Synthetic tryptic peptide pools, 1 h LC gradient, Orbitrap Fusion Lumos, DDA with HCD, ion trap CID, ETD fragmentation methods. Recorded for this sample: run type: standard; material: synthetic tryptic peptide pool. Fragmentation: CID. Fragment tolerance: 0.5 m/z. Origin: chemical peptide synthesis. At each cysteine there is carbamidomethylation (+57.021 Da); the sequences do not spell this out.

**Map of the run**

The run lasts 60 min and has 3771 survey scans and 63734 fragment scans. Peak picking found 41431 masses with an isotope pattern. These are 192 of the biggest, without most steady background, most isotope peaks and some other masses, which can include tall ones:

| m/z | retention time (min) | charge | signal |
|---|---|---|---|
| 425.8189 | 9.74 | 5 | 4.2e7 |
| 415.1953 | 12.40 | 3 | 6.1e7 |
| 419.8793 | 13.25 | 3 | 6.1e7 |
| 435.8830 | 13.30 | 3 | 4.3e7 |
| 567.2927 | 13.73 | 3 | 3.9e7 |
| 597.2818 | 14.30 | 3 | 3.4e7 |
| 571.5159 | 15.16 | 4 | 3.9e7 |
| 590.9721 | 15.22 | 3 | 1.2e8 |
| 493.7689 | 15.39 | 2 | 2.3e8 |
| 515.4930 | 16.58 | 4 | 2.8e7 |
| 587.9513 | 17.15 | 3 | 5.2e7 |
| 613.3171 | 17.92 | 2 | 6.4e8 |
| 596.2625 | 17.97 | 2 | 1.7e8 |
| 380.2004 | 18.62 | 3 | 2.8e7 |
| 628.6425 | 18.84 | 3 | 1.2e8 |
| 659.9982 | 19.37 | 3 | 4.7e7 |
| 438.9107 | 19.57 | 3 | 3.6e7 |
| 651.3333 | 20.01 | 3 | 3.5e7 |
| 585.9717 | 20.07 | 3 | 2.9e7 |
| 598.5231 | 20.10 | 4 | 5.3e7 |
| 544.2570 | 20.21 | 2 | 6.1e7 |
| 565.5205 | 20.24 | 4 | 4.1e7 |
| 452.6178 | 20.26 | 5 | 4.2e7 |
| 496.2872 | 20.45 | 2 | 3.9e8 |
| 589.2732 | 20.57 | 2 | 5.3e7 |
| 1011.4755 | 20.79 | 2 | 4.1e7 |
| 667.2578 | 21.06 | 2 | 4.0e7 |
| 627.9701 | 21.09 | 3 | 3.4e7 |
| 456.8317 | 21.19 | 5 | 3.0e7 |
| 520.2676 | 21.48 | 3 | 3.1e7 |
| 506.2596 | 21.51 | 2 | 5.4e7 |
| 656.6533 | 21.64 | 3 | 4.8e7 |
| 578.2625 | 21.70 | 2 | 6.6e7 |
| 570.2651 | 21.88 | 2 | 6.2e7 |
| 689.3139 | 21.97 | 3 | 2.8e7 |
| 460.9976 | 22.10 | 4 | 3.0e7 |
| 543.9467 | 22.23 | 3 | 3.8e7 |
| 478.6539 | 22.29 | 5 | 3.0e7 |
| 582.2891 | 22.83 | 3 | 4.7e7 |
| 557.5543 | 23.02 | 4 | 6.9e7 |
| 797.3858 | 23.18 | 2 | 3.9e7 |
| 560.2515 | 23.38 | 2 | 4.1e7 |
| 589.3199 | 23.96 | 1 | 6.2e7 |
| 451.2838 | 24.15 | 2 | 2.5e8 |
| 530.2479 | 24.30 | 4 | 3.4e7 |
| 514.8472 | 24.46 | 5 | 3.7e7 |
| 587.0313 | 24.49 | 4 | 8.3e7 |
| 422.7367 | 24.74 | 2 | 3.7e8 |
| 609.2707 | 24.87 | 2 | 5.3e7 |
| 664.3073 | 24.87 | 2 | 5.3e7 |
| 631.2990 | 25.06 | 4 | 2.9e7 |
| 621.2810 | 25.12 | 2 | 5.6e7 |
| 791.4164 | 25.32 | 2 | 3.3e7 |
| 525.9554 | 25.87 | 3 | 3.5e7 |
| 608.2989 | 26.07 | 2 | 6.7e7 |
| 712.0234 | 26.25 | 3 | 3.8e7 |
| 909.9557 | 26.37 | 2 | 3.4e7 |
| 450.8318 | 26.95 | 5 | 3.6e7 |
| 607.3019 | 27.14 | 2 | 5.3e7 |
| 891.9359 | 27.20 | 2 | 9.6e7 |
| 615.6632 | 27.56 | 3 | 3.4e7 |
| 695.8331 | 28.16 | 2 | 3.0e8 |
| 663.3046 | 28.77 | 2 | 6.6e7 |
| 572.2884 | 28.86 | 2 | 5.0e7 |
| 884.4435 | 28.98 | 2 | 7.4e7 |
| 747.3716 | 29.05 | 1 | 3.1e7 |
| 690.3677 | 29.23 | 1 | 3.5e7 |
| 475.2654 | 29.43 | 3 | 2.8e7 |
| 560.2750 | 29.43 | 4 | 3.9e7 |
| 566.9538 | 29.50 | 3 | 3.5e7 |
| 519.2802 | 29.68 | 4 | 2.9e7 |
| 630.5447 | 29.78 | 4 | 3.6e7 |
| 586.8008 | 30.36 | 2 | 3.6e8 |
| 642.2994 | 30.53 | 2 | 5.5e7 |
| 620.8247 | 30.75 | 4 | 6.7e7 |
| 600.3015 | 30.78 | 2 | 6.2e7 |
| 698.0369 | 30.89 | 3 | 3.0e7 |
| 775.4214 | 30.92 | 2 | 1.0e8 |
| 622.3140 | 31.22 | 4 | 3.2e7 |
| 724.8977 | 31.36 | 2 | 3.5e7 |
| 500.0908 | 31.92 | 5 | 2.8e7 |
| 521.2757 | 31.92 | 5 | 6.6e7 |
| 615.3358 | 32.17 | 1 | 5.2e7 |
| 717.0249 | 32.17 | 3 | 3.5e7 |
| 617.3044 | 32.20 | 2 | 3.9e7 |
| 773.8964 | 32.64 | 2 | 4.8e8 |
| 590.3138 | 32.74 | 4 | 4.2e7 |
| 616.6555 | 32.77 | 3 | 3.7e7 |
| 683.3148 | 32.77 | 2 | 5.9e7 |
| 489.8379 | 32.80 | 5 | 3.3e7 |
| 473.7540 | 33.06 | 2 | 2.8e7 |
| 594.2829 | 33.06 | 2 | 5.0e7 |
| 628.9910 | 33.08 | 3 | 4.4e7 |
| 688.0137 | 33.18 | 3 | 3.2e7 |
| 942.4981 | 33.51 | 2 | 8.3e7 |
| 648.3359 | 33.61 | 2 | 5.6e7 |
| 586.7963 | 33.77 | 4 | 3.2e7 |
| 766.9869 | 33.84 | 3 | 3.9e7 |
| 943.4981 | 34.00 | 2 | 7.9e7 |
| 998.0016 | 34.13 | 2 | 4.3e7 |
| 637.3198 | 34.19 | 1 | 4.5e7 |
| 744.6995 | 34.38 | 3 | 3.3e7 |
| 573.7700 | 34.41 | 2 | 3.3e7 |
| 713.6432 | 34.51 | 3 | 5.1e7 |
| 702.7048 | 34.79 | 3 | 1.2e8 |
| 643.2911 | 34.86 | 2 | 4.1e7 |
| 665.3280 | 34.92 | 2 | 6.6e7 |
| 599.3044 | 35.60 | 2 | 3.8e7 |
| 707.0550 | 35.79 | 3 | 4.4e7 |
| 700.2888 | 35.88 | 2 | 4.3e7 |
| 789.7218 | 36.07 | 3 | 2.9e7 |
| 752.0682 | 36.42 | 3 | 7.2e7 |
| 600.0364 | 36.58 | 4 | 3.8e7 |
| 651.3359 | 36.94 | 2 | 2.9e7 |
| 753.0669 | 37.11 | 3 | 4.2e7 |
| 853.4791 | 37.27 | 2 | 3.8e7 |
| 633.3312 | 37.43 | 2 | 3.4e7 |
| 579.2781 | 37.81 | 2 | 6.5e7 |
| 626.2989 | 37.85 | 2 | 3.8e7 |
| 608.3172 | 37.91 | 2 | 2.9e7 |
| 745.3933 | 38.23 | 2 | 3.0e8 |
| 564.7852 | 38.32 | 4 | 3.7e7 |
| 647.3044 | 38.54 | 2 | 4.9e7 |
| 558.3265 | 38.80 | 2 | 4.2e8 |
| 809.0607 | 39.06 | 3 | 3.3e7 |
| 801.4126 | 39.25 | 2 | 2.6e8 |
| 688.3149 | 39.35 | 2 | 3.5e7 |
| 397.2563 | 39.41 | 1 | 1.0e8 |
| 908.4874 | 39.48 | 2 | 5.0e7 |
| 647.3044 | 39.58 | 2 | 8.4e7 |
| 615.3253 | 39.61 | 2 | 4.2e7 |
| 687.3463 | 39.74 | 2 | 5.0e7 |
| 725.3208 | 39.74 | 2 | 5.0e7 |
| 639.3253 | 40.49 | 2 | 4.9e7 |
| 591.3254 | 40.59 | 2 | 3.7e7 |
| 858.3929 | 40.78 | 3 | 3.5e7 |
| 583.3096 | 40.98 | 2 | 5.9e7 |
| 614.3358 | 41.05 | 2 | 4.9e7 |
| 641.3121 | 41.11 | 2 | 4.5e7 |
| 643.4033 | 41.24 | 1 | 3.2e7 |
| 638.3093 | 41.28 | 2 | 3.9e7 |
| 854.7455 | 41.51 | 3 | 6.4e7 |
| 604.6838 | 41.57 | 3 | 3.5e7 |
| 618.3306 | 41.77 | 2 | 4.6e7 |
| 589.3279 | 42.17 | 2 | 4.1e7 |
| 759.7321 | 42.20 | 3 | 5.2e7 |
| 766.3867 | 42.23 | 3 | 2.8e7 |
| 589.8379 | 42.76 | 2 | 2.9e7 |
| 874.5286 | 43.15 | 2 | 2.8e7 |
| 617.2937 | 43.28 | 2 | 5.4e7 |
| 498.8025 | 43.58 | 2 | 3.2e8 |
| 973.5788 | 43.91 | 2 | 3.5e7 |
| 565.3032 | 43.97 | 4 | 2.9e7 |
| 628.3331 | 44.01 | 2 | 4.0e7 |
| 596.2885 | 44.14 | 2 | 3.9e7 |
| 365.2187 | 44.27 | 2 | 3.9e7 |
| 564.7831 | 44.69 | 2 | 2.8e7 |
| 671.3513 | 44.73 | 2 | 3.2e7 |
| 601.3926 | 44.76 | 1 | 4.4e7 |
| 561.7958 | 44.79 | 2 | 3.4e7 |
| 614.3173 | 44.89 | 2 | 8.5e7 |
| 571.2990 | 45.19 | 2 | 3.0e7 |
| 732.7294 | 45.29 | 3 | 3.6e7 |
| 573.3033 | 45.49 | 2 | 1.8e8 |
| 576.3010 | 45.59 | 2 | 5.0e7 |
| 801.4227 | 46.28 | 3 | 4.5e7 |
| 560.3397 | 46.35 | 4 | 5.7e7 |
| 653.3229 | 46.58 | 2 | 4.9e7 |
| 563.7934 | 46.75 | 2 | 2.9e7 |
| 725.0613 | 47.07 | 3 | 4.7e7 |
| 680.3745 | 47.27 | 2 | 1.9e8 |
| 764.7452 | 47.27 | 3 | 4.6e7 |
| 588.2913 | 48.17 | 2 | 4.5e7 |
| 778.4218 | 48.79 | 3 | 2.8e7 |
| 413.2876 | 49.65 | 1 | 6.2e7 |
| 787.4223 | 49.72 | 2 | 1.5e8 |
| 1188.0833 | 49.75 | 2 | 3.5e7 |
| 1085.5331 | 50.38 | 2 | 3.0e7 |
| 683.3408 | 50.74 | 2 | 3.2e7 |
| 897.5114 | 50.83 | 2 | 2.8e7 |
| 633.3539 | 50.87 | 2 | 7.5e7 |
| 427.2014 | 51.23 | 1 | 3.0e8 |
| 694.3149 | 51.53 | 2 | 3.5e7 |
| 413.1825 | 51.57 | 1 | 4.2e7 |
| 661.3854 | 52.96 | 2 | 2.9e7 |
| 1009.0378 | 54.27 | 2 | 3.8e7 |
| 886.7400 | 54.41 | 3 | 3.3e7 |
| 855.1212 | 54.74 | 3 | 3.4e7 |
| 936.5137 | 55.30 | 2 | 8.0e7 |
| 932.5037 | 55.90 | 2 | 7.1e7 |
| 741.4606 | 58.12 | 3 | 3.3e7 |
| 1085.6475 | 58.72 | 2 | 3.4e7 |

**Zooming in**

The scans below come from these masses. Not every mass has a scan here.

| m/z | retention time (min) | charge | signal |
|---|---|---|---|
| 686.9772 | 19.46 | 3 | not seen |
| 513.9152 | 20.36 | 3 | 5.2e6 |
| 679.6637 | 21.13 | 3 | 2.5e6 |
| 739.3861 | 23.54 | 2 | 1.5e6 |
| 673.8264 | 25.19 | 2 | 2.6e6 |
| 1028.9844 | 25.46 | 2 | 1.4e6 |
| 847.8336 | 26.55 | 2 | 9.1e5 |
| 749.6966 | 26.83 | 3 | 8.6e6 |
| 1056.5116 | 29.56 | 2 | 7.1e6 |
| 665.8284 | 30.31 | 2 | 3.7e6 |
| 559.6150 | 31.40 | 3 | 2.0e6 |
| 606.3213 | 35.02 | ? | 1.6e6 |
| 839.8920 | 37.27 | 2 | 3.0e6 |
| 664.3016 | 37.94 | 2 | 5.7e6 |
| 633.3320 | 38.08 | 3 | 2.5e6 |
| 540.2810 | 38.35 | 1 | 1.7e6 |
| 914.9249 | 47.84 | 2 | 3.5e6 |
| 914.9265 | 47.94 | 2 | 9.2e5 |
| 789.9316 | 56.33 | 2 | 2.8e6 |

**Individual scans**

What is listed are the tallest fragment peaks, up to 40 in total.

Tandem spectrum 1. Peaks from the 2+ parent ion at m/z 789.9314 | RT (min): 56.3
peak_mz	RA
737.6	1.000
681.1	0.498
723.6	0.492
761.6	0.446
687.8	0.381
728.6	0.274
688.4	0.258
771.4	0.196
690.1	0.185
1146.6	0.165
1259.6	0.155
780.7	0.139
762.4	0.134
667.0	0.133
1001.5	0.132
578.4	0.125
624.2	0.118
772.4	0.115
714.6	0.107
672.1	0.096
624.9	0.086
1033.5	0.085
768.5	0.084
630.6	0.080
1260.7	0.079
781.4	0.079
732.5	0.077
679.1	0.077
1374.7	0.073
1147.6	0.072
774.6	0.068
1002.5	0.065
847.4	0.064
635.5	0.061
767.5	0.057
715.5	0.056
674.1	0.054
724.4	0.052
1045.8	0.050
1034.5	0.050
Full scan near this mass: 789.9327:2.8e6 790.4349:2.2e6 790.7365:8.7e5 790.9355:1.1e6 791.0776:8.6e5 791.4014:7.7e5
Top hit: LTHLLGPDWLLDVS 99%
Peak labels:
mz,ion
737.6,b13²⁺
687.8,b12²⁺
1146.6,b10
1259.6,b11
780.7,parent-H2O²⁺
1001.5,y9
578.4,b5
1033.5,b9
1260.7,b11 M+1
1374.7,b12
1147.6,b10 M+1
1002.5,y9 M+1
635.5,b6
1034.5,b9 M+1

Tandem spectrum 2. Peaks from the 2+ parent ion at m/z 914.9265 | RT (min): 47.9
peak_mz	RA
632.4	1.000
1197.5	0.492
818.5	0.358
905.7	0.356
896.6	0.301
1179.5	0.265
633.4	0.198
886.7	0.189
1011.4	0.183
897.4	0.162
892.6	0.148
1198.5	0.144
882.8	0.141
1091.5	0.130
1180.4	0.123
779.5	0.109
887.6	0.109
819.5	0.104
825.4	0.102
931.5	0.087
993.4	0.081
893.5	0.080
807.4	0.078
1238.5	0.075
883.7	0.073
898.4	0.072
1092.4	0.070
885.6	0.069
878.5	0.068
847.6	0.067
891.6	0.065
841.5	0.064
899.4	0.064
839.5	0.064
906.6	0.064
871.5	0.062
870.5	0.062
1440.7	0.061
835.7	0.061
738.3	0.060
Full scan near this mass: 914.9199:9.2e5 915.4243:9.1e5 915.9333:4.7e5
Top hit: DTATSDFCLWPSTLSK 90%
Peak labels:
mz,ion
632.4,y6
1197.5,b10
818.5,y7
905.7,parent-H2O²⁺
1179.5,b10-H2O
633.4,y6 M+1
1011.4,b9
1198.5,b10 M+1
1091.5,y9
1180.4,b10-H2O M+1
819.5,y7 M+1
931.5,y8
993.4,b9-H2O
1238.5,y10
898.4,b8
1092.4,y9 M+1
1440.7,y12
738.3,b7

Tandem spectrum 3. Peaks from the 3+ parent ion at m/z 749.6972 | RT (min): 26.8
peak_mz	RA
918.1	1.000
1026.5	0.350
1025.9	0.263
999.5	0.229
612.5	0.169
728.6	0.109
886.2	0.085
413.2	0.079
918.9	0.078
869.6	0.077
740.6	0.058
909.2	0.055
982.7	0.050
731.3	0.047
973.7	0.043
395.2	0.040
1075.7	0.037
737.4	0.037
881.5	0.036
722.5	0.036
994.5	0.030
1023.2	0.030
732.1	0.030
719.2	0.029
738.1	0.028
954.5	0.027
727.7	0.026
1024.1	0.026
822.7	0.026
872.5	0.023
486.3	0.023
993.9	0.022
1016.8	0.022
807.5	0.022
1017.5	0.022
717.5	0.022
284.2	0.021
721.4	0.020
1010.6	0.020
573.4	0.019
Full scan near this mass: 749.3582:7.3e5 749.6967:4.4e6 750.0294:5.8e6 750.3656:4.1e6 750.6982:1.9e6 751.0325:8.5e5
Top hit: PVSEPPADQVASDM[+15.9949]PHSPTLR 99%
Peak labels:
mz,ion
918.1,y17²⁺
1025.9,y19²⁺
612.5,y17³⁺
413.2,b4
869.6,y16²⁺
982.7,y18²⁺
395.2,b4-H2O
1075.7,y20²⁺
881.5,b17²⁺
954.5,y8
486.3,y4
807.5,y7
284.2,b3
573.4,y5

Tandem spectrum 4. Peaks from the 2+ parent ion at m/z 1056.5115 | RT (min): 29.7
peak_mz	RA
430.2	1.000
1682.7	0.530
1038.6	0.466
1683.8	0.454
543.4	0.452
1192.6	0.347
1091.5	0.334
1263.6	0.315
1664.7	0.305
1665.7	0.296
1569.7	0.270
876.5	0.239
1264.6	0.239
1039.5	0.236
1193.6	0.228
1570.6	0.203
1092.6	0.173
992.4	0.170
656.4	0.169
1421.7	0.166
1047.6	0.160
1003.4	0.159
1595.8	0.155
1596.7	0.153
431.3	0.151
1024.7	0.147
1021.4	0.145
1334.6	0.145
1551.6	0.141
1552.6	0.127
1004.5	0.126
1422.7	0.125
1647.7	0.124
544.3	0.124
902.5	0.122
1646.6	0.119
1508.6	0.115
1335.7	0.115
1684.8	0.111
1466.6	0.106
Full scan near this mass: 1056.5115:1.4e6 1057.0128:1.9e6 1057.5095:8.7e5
Top hit: EASTQSSSAATSQGYILPEGK 99%
Peak labels:
mz,ion
430.2,y4
1682.7,b17
1683.8,b17 M+1
543.4,y5
1192.6,y11
1091.5,y10
1263.6,y12
1664.7,b17-H2O
1665.7,b17-H2O M+1
1569.7,b16
876.5,y8
1264.6,y12 M+1
1193.6,y11 M+1
1570.6,b16 M+1
1092.6,y10 M+1
656.4,y6
1421.7,y14
1047.6,parent-H2O²⁺
1003.4,b11-H2O
1595.8,y16
1596.7,y16 M+1
431.3,y4 M+1
1021.4,b11
1334.6,y13
1551.6,b16-H2O
1552.6,b16-H2O M+1
1422.7,y14 M+1
544.3,y5 M+1
1508.6,y15
1335.7,y13 M+1

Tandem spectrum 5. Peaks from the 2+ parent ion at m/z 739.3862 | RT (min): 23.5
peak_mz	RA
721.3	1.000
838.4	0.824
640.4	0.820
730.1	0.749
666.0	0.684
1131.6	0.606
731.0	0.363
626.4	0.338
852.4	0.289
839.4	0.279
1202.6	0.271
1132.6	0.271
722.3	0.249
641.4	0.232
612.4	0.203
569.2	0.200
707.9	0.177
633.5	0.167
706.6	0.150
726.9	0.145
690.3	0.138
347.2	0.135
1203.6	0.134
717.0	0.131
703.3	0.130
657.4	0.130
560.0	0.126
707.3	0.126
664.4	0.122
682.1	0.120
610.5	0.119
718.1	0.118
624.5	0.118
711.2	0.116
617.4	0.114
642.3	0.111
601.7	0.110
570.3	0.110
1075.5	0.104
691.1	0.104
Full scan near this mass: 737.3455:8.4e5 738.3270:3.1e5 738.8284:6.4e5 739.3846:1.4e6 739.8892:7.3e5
Top hit: VIEQRPDPPVAQE 99%
Peak labels:
mz,ion
838.4,b7
640.4,y6
730.1,parent-H2O²⁺
666.0,b12²⁺
1131.6,b10
626.4,b5
852.4,y8
839.4,b7 M+1
1202.6,b11
1132.6,b10 M+1
641.4,y6 M+1
633.5,y11²⁺
347.2,y3
1203.6,b11 M+1
560.0,y10-H2O²⁺
624.5,y11-H2O²⁺

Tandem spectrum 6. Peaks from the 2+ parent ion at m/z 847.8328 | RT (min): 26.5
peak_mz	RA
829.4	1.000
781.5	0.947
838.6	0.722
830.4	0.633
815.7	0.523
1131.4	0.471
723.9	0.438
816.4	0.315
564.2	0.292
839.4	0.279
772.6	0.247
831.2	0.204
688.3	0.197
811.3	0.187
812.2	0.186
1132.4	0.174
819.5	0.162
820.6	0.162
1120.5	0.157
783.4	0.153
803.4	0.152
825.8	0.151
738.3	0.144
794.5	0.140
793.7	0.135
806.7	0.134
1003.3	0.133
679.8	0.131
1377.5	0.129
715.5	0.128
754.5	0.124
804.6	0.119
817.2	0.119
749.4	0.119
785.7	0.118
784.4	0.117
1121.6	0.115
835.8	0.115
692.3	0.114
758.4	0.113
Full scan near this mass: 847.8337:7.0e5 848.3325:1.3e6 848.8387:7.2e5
Top hit: WMEQYQHQPM[+15.9949]ADD 99%
Peak labels:
mz,ion
829.4,y7
781.5,b12²⁺
838.6,parent-H2O²⁺
830.4,y7 M+1
1131.4,b8
723.9,b11²⁺
564.2,y5
688.3,b10²⁺
811.3,y7-H2O
1132.4,b8 M+1
1120.5,y9
738.3,b5
1003.3,b7
1377.5,y11
1121.6,y9 M+1
692.3,y6

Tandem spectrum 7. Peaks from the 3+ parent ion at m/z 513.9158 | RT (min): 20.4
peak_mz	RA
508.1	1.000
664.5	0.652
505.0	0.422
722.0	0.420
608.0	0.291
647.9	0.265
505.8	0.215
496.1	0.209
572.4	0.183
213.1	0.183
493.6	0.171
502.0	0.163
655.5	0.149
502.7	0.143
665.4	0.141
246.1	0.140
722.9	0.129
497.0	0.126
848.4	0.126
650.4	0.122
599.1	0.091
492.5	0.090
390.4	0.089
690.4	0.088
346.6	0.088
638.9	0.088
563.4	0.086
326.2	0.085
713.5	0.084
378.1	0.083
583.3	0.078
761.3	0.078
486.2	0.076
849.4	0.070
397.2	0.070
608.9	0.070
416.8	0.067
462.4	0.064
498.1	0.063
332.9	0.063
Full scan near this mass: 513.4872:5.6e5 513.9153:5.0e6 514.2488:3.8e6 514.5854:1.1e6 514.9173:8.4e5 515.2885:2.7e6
Top hit: PDLAGTHSAADEEVK 99%
Peak labels:
mz,ion
508.1,parent-H2O³⁺
664.5,y13²⁺
722.0,y14²⁺
608.0,y12²⁺
647.9,b13²⁺
572.4,y11²⁺
213.1,b2
493.6,y9²⁺
655.5,y13-H2O²⁺
246.1,y2
848.4,y8
390.4,b8²⁺
690.4,y6
346.6,b7²⁺
638.9,b13-H2O²⁺
563.4,y11-H2O²⁺
326.2,b3
583.3,b12²⁺
486.2,y4-H2O
849.4,y8 M+1
397.2,b4

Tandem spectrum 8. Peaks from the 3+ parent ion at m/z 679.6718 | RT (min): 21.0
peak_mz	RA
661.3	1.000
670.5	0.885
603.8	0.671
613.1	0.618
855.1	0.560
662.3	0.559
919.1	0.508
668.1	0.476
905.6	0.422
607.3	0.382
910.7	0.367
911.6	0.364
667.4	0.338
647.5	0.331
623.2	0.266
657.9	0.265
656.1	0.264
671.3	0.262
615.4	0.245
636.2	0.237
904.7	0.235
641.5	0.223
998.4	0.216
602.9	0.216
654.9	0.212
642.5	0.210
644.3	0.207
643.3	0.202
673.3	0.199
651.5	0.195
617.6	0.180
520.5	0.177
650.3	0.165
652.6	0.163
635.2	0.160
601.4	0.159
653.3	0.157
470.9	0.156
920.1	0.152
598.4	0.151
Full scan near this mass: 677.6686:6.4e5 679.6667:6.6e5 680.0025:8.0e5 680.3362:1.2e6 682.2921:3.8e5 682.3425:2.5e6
Top hit: unidentified

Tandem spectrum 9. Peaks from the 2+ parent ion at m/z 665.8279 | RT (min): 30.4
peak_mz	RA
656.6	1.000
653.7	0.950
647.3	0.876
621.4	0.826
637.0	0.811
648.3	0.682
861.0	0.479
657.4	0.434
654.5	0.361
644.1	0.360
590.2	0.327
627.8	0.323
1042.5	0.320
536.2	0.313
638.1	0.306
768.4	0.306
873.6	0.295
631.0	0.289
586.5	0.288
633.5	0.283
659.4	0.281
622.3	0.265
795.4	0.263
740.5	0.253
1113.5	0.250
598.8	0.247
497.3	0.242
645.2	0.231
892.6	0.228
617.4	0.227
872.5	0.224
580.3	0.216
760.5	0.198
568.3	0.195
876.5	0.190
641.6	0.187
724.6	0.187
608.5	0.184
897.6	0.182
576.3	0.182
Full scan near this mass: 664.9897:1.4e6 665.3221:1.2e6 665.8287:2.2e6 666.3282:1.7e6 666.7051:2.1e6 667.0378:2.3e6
Top hit: SFMAVKSYQAQA 99%
Peak labels:
mz,ion
656.6,parent-H2O²⁺
621.4,b11²⁺
1042.5,b9
536.2,b5
795.4,y7
1113.5,b10
580.3,y5
876.5,y8-H2O

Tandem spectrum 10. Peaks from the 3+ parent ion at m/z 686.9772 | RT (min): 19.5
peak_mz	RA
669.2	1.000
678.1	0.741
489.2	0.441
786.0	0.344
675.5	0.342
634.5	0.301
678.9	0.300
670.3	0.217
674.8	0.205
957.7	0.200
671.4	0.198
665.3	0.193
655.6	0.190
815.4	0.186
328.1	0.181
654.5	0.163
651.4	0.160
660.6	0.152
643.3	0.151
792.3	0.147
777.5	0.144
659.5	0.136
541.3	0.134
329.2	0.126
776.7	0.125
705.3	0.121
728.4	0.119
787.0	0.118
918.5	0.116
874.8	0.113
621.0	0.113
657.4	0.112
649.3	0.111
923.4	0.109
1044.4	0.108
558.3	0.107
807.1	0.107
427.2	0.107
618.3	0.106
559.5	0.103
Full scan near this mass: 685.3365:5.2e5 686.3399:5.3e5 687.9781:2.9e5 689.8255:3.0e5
Top hit: LGSTQDHALSQESSEPGCR 90%
Peak labels:
mz,ion
669.2,b13-H2O²⁺ or b13-NH3²⁺
678.1,b13²⁺
489.2,y4
786.0,b15²⁺
634.5,b12²⁺
792.3,y7
705.3,y6
923.4,b9
618.3,y5

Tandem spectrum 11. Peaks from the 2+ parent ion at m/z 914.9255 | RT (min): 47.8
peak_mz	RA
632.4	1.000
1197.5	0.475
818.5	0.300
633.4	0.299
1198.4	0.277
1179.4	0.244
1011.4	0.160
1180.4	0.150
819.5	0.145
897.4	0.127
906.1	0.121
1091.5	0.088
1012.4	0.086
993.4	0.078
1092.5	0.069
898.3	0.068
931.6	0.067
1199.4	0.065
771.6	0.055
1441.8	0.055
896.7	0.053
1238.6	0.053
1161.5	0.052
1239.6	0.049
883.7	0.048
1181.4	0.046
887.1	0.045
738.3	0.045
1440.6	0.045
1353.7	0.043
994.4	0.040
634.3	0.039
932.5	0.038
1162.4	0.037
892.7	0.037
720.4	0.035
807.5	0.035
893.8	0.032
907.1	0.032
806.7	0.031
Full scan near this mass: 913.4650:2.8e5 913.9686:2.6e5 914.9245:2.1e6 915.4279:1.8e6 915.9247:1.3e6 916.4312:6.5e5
The same precursor as scan 2 and at about the same time. Recurring here: scan 2's b9, b10, y6, y7, y8, y9, y10 and y12.
Top hit: DTATSDFCLWPSTLSK 99%
Peak labels:
mz,ion
632.4,y6
1197.5,b10
818.5,y7
633.4,y6 M+1
1198.4,b10 M+1
1179.4,b10-H2O
1011.4,b9
1180.4,b10-H2O M+1
819.5,y7 M+1
906.1,parent-H2O²⁺
1091.5,y9
1012.4,b9 M+1
993.4,b9-H2O
1092.5,y9 M+1
898.3,b8
931.6,y8
1238.6,y10
1239.6,y10 M+1
738.3,b7
1440.6,y12
1353.7,y11
932.5,y8 M+1

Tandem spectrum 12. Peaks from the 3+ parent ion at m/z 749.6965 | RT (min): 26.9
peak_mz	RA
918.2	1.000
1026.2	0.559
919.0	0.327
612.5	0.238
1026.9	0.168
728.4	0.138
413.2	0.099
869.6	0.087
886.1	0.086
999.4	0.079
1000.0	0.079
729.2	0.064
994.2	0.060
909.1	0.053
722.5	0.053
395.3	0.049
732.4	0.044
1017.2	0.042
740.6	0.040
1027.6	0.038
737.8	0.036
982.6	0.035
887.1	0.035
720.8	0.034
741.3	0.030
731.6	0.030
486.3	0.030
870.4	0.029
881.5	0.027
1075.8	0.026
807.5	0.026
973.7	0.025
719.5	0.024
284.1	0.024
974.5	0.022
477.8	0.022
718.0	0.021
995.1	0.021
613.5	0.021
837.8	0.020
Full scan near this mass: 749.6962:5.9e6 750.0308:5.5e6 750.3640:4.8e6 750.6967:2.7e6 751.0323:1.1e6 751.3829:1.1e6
Same precursor as scan 3 and at about the same time. Recurring here: that scan's y4, y7, y16²⁺, y17²⁺, y17³⁺, y18²⁺, y19²⁺ and y20²⁺.
Top hit: PVSEPPADQVASDM[+15.9949]PHSPTLR 90%
Peak labels:
mz,ion
918.2,y17²⁺
1026.2,y19²⁺
612.5,y17³⁺
413.2,b4
869.6,y16²⁺
982.6,y18²⁺
720.8,b14²⁺
486.3,y4
881.5,b17²⁺
1075.8,y20²⁺
807.5,y7
284.1,b3
477.8,y8²⁺
837.8,b16²⁺

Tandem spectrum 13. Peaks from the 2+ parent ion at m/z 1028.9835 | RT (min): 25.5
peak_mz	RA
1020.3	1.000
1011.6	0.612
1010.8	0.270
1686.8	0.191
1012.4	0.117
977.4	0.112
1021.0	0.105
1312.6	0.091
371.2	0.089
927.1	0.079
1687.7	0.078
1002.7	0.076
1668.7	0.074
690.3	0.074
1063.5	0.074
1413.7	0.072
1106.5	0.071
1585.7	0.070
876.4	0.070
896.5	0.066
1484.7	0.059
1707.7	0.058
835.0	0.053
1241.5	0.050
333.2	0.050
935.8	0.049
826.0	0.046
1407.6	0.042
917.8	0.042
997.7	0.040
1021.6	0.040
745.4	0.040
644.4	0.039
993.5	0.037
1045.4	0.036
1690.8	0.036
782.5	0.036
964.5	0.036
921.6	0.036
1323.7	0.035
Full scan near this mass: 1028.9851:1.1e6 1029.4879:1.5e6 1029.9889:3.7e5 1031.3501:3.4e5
Top hit: SEESTTVHSSPVATATTPSPA 90%
Peak labels:
mz,ion
1020.3,parent-H2O²⁺
1686.8,b17
1312.6,b13
371.2,y4
1687.7,b17 M+1
1668.7,b17-H2O
1413.7,b14
1585.7,b16
1484.7,b15
1241.5,b12
745.4,y8
644.4,y7
1045.4,b10
1323.7,y14

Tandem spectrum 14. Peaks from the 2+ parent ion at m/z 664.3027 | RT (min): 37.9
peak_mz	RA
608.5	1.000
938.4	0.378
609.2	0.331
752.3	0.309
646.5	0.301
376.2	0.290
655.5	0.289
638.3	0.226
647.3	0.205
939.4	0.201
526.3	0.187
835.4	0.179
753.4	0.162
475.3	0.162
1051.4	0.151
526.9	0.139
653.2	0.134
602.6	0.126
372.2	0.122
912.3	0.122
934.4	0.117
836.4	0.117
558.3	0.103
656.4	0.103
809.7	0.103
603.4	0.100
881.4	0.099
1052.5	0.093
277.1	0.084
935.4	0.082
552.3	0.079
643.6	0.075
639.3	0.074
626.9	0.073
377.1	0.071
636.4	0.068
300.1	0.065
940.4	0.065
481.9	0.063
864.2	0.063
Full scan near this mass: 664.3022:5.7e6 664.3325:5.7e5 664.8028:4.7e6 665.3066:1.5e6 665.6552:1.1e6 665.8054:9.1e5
Top hit: EFLGENYVHYG 99%
Peak labels:
mz,ion
938.4,y8
752.3,y6
376.2,y3
655.5,parent-H2O²⁺
638.3,y5
939.4,y8 M+1
526.3,y9²⁺
835.4,b7-H2O
753.4,y6 M+1
475.3,y4
1051.4,y9
372.2,b3-H2O
934.4,b8-H2O
558.3,b5-H2O
881.4,y7
1052.5,y9 M+1
277.1,b2
935.4,b8-H2O M+1
639.3,y5 M+1
626.9,b10²⁺
377.1,y3 M+1

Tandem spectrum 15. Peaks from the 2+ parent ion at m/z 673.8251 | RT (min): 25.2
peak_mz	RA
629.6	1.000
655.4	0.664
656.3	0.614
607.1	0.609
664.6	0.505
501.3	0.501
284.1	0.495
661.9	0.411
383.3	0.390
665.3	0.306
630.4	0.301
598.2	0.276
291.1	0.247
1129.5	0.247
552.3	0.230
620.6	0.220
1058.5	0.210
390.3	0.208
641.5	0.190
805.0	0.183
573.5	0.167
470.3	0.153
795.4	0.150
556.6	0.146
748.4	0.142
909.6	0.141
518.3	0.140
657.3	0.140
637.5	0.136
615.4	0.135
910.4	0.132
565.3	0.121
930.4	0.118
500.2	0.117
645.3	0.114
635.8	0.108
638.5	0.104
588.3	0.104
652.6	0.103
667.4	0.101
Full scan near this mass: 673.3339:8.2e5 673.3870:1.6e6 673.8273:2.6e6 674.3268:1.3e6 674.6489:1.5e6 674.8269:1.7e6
Against scan 9, the neutral mass is about 15.99 Da heavier. Recurring here: that scan's y7. Shifted by that mass: that scan's b5 to 552.3, b9 to 1058.5, b10 to 1129.5.
Top hit: SFM[+15.9949]AVKSYQAQA 99%
Peak labels:
mz,ion
664.6,parent-H2O²⁺
1129.5,b10
552.3,b5
1058.5,b9
795.4,y7
565.3,b10²⁺
930.4,b8
667.4,y6

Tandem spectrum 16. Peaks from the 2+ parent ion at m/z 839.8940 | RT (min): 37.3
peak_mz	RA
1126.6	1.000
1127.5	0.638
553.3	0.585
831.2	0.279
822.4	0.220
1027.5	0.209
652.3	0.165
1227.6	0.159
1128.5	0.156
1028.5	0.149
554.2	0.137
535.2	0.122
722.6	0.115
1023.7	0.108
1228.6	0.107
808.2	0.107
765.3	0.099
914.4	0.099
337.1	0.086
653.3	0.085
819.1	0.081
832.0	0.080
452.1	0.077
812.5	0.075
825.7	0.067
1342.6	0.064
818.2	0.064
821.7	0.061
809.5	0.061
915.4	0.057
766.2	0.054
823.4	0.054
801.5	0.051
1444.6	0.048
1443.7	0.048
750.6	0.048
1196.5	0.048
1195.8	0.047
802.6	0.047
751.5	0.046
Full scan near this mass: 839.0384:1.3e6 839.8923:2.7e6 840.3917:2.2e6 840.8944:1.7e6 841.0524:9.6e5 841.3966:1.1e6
Top hit: SAQFEHTLLVTDTGC 99%
Peak labels:
mz,ion
1126.6,b10
1127.5,b10 M+1
553.3,y5
831.2,parent-H2O²⁺
1027.5,b9
652.3,y6
1227.6,b11
1028.5,b9 M+1
554.2,y5 M+1
535.2,a5 or y5-H2O
722.6,b13²⁺
1228.6,b11 M+1
765.3,y7
914.4,b8
337.1,y3
653.3,y6 M+1
452.1,y4
1342.6,b12
915.4,b8 M+1
766.2,y7 M+1
801.5,b7
1444.6,b13 M+1
1443.7,b13

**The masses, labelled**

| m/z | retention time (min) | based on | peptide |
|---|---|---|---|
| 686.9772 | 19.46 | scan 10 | LGSTQDHALSQESSEPGCR |
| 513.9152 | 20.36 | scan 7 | PDLAGTHSAADEEVK |
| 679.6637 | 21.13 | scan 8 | unlabelled |
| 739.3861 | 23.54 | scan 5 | VIEQRPDPPVAQE |
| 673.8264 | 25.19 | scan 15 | SFM[+15.9949]AVKSYQAQA |
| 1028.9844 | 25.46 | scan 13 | SEESTTVHSSPVATATTPSPA |
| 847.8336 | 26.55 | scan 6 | WMEQYQHQPM[+15.9949]ADD |
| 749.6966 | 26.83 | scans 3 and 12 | PVSEPPADQVASDM[+15.9949]PHSPTLR |
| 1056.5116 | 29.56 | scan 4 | EASTQSSSAATSQGYILPEGK |
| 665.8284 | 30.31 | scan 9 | SFMAVKSYQAQA |
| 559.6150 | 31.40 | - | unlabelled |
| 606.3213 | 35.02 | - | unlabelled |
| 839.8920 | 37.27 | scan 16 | SAQFEHTLLVTDTGC |
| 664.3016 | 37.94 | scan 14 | EFLGENYVHYG |
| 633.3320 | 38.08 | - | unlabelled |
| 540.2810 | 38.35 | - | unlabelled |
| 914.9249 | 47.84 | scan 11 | DTATSDFCLWPSTLSK |
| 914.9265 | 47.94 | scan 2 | DTATSDFCLWPSTLSK |
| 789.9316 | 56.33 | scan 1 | LTHLLGPDWLLDVS |